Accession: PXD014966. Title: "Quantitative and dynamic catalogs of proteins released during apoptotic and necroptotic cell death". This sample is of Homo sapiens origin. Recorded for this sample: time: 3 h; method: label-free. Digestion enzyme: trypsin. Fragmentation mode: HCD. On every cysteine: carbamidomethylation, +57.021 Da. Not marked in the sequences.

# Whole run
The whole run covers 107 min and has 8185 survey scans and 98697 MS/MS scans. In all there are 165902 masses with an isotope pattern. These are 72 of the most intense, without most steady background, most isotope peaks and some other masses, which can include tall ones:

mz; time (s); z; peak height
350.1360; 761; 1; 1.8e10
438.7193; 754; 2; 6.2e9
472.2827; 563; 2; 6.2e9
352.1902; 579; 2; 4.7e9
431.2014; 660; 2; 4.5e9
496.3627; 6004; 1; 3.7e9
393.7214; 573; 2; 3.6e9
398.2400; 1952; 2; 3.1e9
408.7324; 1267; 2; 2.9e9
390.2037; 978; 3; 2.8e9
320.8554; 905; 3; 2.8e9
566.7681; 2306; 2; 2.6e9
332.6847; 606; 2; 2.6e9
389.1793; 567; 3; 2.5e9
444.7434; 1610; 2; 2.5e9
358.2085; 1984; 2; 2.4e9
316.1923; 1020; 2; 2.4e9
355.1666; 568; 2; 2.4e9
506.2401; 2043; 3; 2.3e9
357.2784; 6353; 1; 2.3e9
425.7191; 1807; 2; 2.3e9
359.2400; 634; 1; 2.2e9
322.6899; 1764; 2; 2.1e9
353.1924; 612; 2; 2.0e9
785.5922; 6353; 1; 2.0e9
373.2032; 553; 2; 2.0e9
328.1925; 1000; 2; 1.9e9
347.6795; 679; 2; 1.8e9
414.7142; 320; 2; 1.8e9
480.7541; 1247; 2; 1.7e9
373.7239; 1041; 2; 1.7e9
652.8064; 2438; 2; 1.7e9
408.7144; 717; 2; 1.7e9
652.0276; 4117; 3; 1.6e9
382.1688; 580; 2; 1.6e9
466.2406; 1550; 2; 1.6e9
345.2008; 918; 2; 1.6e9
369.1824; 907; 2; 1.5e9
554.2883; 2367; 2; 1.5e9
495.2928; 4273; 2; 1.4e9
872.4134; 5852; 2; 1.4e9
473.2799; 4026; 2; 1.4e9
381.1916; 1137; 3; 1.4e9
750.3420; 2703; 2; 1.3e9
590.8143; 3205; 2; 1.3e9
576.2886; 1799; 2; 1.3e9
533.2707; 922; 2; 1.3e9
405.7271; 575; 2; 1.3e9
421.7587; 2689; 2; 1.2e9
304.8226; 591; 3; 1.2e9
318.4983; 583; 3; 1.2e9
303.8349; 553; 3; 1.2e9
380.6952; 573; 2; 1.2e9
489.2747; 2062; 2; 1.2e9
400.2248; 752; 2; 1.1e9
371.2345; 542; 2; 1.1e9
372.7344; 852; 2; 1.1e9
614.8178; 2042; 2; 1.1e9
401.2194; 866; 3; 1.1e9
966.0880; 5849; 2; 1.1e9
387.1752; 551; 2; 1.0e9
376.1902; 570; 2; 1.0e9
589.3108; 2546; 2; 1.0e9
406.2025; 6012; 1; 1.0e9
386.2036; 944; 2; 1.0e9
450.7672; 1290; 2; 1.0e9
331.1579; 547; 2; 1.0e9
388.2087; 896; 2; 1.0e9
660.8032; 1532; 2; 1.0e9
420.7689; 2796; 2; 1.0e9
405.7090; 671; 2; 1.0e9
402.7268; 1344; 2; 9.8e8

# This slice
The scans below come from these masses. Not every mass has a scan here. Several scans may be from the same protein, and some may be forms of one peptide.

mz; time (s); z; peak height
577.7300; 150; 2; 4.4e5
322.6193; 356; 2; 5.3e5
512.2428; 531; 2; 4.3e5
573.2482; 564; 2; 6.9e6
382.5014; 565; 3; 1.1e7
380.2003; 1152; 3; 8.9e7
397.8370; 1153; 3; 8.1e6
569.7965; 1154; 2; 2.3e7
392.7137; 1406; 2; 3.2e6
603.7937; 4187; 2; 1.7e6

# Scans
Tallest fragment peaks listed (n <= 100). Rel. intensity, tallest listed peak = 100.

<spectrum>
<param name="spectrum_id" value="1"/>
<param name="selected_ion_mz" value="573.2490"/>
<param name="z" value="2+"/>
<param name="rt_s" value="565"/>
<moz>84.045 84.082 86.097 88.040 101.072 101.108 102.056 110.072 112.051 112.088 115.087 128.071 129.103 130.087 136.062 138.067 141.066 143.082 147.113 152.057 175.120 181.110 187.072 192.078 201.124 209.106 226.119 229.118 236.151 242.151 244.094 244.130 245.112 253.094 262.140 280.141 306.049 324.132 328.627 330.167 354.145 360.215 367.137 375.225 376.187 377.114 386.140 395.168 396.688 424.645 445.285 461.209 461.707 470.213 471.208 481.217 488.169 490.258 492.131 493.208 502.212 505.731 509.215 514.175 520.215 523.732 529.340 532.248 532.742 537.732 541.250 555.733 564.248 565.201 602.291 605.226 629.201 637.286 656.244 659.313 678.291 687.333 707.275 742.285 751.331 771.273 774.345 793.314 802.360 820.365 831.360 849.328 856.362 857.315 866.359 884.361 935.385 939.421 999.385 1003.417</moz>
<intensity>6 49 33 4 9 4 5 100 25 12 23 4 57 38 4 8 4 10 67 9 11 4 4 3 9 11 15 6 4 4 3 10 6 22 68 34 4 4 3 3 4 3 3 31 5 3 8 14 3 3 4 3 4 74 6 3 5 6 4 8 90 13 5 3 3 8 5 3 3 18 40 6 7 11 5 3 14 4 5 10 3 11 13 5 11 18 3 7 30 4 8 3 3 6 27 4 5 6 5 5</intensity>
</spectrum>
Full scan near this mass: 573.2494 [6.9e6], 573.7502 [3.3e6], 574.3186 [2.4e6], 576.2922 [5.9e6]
Interpretation: AAHDNM[Oxidation]DIDK (almost certain, 99%)
Annotation: 147.113 [y1]; 262.140 [y2]; 375.225 [y3]; 637.286 [y5]; 751.331 [y6]; 866.359 [y7]; 1003.417 [y8]; 502.212 [y8++]; 537.732 [y9++]; 143.082 [b2]; 280.141 [b3]; 395.168 [b4]; 509.215 [b5]; 656.244 [b6]; 328.627 [b6++]; 771.273 [b7]; 386.140 [b7++]; 884.361 [b8]; 999.385 [b9]; 129.103 [y1-H2O]; 130.087 [y1-NH3]; 244.130 [y2-H2O]; 245.112 [y2-NH3]; 687.333 [y6-CH4SO]; 802.360 [y7-CH4SO]; 849.328 [y7-NH3]; 939.421 [y8-CH4SO]; 470.213 [y8-CH4SO++]; 493.208 [y8-H2O++]; 505.731 [y9-CH4SO++]; 707.275 [b7-CH4SO]; 820.365 [b8-CH4SO]; 935.385 [b9-CH4SO]; 115.087 [a2]; 481.217 [a5]; 856.362 [a8]; 541.250 [parent-CH4SO++]; 564.248 [parent-H2O++]; 201.124 [internal-DI-CO]; 229.118 [internal-DI]; 253.094 [internal-HD]; 324.132 [internal-AHD]; 367.137 [internal-HDN]; 377.114 [internal-DNM[Oxidation]]; 514.175 [internal-HDNM[Oxidation]]; 84.082 [imm. K-NH3]; 86.097 [imm. L/I]; 88.040 [imm. D]; 101.108 [imm. K]; 110.072 [imm. H]

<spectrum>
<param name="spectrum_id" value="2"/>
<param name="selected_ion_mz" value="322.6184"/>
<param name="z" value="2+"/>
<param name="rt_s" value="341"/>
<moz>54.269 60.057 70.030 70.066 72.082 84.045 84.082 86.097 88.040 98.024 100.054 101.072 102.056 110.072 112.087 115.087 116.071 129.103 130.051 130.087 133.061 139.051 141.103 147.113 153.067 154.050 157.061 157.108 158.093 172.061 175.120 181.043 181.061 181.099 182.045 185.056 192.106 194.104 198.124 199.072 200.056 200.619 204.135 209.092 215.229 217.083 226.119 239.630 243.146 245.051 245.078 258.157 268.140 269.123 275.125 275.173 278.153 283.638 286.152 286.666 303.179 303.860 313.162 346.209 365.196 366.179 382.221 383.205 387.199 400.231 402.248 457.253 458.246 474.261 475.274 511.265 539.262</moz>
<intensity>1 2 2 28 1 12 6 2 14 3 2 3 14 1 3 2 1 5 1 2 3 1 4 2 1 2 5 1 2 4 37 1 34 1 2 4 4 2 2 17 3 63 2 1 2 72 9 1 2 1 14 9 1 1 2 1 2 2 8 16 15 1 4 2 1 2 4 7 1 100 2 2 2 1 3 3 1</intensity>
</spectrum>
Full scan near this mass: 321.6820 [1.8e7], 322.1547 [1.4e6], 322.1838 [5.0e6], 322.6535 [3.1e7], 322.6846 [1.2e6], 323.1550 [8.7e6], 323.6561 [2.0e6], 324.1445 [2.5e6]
Interpretation: unassigned

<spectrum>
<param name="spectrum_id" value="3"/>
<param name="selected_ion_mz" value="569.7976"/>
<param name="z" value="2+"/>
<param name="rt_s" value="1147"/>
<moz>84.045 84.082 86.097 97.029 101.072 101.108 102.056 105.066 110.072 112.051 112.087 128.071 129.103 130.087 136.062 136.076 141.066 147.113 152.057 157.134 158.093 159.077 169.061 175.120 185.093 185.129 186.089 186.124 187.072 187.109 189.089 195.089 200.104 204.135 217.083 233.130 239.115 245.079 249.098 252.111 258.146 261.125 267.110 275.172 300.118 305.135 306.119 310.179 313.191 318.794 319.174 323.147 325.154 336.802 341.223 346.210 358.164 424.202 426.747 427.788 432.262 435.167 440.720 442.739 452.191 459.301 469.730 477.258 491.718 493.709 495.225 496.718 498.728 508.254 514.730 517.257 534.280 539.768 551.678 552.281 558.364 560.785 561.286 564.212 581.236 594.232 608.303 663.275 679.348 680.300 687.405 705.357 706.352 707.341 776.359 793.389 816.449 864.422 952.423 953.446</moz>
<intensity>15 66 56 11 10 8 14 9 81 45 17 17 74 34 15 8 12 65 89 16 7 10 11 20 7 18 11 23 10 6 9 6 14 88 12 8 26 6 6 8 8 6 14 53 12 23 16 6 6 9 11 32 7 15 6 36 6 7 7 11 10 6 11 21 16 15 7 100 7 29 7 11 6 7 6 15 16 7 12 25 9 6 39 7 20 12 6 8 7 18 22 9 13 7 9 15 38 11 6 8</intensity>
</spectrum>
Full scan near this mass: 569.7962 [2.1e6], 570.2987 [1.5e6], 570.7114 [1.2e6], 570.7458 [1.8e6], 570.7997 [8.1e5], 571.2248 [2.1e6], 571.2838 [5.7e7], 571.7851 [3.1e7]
Interpretation: ANHEEVLAAGK (almost certain, 99%)
Annotation: 147.113 [y1]; 204.135 [y2]; 275.172 [y3]; 346.210 [y4]; 558.364 [y6]; 687.405 [y7]; 816.449 [y8]; 477.258 [y9++]; 534.280 [y10++]; 186.089 [b2]; 323.147 [b3]; 452.191 [b4]; 581.236 [b5]; 680.300 [b6]; 793.389 [b7]; 864.422 [b8]; 129.103 [y1-H2O]; 130.087 [y1-NH3]; 186.124 [y2-H2O]; 187.109 [y2-NH3]; 258.146 [y3-NH3]; 169.061 [b2-NH3]; 305.135 [b3-H2O]; 306.119 [b3-NH3]; 435.167 [b4-NH3]; 564.212 [b5-NH3]; 663.275 [b6-NH3]; 776.359 [b7-NH3]; 424.202 [b8-NH3++]; 158.093 [a2]; 561.286 [parent-NH3++]; 157.134 [internal-LA-CO]; 185.129 [internal-LA]; 200.104 [internal-AAG]; 239.115 [internal-HE-CO]; 249.098 [internal-HE-H2O]; 252.111 [internal-NH]; 267.110 [internal-HE]; 313.191 [internal-LAAG]; 358.164 [internal-EEV]; 84.045 [imm. E-H2O]; 84.082 [imm. K-NH3]; 86.097 [imm. L/I]; 101.108 [imm. K]; 102.056 [imm. E]; 110.072 [imm. H]

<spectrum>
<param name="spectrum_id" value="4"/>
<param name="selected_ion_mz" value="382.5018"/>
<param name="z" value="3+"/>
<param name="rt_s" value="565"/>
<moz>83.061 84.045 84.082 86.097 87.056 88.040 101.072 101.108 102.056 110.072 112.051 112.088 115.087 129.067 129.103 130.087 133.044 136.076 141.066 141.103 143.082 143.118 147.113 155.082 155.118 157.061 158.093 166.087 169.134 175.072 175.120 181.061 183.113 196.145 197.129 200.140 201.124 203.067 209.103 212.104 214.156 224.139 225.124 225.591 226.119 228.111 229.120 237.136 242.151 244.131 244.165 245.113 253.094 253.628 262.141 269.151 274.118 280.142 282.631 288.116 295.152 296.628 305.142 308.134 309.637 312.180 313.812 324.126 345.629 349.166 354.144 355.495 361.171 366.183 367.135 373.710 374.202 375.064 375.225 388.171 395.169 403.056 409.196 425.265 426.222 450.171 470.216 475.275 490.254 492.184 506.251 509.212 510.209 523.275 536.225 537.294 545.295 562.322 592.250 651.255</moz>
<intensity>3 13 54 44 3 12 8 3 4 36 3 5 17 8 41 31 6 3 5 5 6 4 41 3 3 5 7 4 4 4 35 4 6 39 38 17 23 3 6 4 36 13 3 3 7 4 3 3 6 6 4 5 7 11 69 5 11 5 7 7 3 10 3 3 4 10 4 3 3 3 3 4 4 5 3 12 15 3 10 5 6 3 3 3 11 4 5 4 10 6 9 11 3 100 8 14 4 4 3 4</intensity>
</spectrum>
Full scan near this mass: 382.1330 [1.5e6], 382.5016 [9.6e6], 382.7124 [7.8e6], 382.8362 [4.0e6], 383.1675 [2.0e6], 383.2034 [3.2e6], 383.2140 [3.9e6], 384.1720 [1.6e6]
The same neutral mass as scan 1, at another charge and at about the same time. Recurring here: scan 1's b2, b3, b4, b5, y1, y2 and y3.
Interpretation: AAHDNM[Oxidation]DIDK (almost certain, 99%)
Annotation: 147.113 [y1]; 262.141 [y2]; 375.225 [y3]; 490.254 [y4]; 143.082 [b2]; 280.142 [b3]; 395.169 [b4]; 509.212 [b5]; 129.103 [y1-H2O]; 130.087 [y1-NH3]; 244.131 [y2-H2O]; 245.113 [y2-NH3]; 492.184 [b5-NH3]; 592.250 [b6-CH4SO]; 115.087 [a2]; 361.171 [parent-CH4SO+++]; 367.135 [internal-HDN]; 84.082 [imm. K-NH3]; 86.097 [imm. L/I]; 87.056 [imm. N]; 88.040 [imm. D]; 101.108 [imm. K]; 110.072 [imm. H]

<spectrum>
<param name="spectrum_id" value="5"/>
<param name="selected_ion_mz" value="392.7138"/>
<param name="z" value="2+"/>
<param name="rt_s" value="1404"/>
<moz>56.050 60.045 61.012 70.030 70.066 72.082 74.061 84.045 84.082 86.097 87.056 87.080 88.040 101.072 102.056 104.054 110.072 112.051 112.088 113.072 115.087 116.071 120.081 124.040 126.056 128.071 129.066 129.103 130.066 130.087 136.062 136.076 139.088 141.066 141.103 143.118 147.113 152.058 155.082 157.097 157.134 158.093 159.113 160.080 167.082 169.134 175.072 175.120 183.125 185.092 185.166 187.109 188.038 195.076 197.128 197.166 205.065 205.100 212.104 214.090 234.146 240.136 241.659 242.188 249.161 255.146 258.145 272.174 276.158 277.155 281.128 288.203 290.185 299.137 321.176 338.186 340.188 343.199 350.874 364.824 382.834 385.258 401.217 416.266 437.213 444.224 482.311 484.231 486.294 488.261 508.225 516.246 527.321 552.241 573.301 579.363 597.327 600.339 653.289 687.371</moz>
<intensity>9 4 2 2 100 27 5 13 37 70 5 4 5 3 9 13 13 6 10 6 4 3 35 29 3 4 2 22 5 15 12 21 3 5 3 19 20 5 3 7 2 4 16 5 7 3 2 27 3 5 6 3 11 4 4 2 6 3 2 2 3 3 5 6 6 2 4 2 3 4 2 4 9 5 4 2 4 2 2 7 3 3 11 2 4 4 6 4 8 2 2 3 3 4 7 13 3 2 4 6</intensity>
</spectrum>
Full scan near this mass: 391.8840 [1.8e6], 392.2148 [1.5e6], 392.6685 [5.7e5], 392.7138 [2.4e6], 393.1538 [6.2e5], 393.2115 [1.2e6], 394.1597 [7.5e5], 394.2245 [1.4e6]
Interpretation: PSNPLEK (about even, 50%)
Annotation: 147.113 [y1]; 276.158 [y2]; 486.294 [y4]; 600.339 [y5]; 687.371 [y6]; 185.092 [b2]; 299.137 [b3]; 129.103 [y1-H2O]; 130.087 [y1-NH3]; 258.145 [y2-H2O]; 167.082 [b2-H2O]; 281.128 [b3-H2O]; 157.097 [a2]; 340.188 [internal-PLE]; 60.045 [imm. S]; 70.066 [imm. P]; 84.045 [imm. E-H2O]; 84.082 [imm. K-NH3]; 86.097 [imm. L/I]; 87.056 [imm. N]; 102.056 [imm. E]

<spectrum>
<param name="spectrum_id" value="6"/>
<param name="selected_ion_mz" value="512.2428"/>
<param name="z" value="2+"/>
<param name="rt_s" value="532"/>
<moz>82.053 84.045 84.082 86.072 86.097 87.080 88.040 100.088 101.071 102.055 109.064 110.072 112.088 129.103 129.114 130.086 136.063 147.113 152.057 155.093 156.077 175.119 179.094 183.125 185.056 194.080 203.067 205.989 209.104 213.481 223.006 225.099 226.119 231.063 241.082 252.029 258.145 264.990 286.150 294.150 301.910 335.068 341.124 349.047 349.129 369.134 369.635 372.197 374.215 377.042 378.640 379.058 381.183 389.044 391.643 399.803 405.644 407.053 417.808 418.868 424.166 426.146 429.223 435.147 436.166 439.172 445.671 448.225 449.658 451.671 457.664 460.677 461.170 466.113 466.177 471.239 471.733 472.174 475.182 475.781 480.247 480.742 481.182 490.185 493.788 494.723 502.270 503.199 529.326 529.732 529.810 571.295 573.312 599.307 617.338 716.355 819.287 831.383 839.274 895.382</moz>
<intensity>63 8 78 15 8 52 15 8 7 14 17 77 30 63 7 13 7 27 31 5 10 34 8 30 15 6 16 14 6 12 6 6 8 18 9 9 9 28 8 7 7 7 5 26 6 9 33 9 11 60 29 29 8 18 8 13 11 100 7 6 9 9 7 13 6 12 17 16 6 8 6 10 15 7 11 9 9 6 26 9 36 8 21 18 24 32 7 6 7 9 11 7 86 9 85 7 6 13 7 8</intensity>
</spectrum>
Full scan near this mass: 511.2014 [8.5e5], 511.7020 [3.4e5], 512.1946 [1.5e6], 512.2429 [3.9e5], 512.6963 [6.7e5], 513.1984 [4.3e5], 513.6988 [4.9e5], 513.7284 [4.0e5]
Interpretation: KDGENVSM[Oxidation]K (highly likely, 90%)
Annotation: 147.113 [y1]; 294.150 [y2]; 381.183 [y3]; 480.247 [y4]; 895.382 [y8]; 129.103 [y1-H2O]; 130.086 [y1-NH3]; 716.355 [y7-CH4SO]; 831.383 [y8-CH4SO]; 226.119 [b2-H2O]; 84.045 [imm. E-H2O]; 84.082 [imm. K-NH3]; 88.040 [imm. D]; 102.055 [imm. E]

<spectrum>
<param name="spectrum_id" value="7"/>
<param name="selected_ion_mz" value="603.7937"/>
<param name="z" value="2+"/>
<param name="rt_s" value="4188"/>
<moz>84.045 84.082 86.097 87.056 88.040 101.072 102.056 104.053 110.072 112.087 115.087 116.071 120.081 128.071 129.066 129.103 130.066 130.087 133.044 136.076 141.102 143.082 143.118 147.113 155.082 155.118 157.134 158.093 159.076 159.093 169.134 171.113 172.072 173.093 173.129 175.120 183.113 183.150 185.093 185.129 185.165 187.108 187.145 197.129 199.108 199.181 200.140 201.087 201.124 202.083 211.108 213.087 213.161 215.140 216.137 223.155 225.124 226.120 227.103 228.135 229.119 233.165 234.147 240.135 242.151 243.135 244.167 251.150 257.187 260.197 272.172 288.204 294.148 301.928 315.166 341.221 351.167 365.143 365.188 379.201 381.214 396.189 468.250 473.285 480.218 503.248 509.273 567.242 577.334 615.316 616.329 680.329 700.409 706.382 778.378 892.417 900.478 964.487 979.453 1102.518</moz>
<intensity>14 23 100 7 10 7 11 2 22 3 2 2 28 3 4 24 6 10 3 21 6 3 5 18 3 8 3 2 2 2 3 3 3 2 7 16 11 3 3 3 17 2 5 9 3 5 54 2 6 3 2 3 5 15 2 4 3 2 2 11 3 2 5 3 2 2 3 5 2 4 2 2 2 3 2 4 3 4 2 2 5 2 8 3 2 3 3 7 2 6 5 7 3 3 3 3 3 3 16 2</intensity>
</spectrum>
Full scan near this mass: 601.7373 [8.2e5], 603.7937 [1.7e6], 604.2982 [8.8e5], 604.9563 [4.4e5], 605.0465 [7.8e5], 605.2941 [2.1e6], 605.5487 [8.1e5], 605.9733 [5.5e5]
Interpretation: NISNYFSFSK (almost certain, 99%)
Annotation: 147.113 [y1]; 234.147 [y2]; 381.214 [y3]; 468.250 [y4]; 615.316 [y5]; 778.378 [y6]; 892.417 [y7]; 979.453 [y8]; 228.135 [b2]; 315.166 [b3]; 129.103 [y1-H2O]; 130.087 [y1-NH3]; 216.137 [y2-H2O]; 211.108 [b2-NH3]; 87.056 [a1]; 200.140 [a2]; 173.129 [internal-IS-CO]; 183.113 [internal-IS-H2O]; 201.124 [internal-IS]; 202.083 [internal-SN]; 84.082 [imm. K-NH3]; 86.097 [imm. L/I]; 120.081 [imm. F]; 136.076 [imm. Y]

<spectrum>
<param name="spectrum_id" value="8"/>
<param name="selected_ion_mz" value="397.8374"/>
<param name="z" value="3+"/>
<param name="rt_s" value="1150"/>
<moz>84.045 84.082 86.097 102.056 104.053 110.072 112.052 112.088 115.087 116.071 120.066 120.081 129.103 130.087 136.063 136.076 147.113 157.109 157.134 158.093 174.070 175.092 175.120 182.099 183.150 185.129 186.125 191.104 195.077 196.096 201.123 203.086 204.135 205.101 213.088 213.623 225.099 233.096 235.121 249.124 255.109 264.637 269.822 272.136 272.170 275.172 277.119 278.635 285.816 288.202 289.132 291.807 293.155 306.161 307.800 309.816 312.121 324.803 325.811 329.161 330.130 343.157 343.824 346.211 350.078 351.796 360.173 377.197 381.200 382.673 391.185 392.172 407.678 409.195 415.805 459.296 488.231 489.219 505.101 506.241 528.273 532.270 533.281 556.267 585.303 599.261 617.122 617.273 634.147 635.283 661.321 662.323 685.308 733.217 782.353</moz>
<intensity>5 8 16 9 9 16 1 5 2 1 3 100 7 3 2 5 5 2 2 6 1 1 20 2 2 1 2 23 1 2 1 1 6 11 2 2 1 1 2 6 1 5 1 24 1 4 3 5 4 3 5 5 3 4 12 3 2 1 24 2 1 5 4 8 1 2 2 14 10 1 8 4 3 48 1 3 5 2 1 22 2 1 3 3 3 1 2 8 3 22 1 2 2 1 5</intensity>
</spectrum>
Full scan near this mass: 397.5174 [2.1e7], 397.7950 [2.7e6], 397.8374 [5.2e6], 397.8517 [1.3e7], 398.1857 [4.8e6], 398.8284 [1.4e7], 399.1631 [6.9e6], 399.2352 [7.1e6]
Interpretation: ANHEEVLAAGK with an iron(III) ion in place of three protons (+52.911 Da) (unlocalised) (about even, 40%)
Annotation: 147.113 [y1]; 204.135 [y2]; 275.172 [y3]; 346.211 [y4]; 459.296 [y5]; 505.101 [b4]; 634.147 [b5]; 733.217 [b6]; 129.103 [y1-H2O]; 130.087 [y1-NH3]; 186.125 [y2-H2O]; 617.122 [b5-NH3]; 158.093 [a2]; 84.045 [imm. E-H2O]; 84.082 [imm. K-NH3]; 86.097 [imm. L/I]; 102.056 [imm. E]; 110.072 [imm. H]

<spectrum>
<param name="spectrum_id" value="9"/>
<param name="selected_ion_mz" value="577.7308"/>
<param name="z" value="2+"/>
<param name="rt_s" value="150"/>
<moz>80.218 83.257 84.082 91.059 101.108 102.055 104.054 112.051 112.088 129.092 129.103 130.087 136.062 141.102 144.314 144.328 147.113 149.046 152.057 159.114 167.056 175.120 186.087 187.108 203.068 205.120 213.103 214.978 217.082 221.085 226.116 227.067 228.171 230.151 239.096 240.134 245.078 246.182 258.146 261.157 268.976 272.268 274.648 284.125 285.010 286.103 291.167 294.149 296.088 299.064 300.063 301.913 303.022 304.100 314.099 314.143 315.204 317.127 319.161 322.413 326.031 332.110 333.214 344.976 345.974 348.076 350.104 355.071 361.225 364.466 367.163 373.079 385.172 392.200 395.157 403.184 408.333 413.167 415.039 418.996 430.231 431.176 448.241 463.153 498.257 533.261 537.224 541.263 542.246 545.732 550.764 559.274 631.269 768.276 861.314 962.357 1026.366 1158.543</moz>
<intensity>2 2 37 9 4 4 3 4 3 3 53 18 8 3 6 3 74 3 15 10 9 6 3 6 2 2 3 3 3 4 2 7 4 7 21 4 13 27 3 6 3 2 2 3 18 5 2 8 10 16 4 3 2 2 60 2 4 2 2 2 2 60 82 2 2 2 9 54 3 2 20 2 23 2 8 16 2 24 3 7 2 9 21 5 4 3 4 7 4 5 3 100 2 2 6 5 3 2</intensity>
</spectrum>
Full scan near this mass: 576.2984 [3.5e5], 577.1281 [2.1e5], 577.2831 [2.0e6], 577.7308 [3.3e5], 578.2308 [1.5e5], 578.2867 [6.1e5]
Interpretation: KEEEDDDM[Oxidation]K (highly likely, 90%)
Annotation: 147.113 [y1]; 294.149 [y2]; 768.276 [y6]; 1026.366 [y8]; 258.146 [b2]; 631.269 [b5]; 861.314 [b7]; 129.103 [y1-H2O]; 130.087 [y1-NH3]; 962.357 [y8-CH4SO]; 240.134 [b2-H2O]; 101.108 [a1]; 230.151 [a2]; 545.732 [parent-CH4SO++]; 84.082 [imm. K-NH3]; 102.055 [imm. E]; 104.054 [imm. M]

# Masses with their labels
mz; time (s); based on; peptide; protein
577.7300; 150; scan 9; KEEEDDDM[Oxidation]K; CHMP4B
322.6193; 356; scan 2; unassigned; -
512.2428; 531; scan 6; KDGENVSM[Oxidation]K; STRBP
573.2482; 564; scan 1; AAHDNM[Oxidation]DIDK; CHMP4B (or a close relative)
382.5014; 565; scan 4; AAHDNM[Oxidation]DIDK; CHMP4B (or a close relative)
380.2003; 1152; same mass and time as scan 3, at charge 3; ANHEEVLAAGK; PNP
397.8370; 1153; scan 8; ANHEEVLAAGK plus an iron(III) ion in place of three protons (+52.911 Da), site not determined (only a guess); PNP, if the peptide is right
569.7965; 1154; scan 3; ANHEEVLAAGK; PNP
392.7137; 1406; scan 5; PSNPLEK (only a guess); PPM1A, if the peptide is right
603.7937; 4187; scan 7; NISNYFSFSK; NBEAL2

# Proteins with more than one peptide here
- Scans 1, 4 and 9: 2 peptides of Charged multivesicular body protein 4b (CHMP4B, Q9H444). These scans cover residues 118-127 and 207-215 of its 224 residues. 1 of the peptides could also come from a close relative.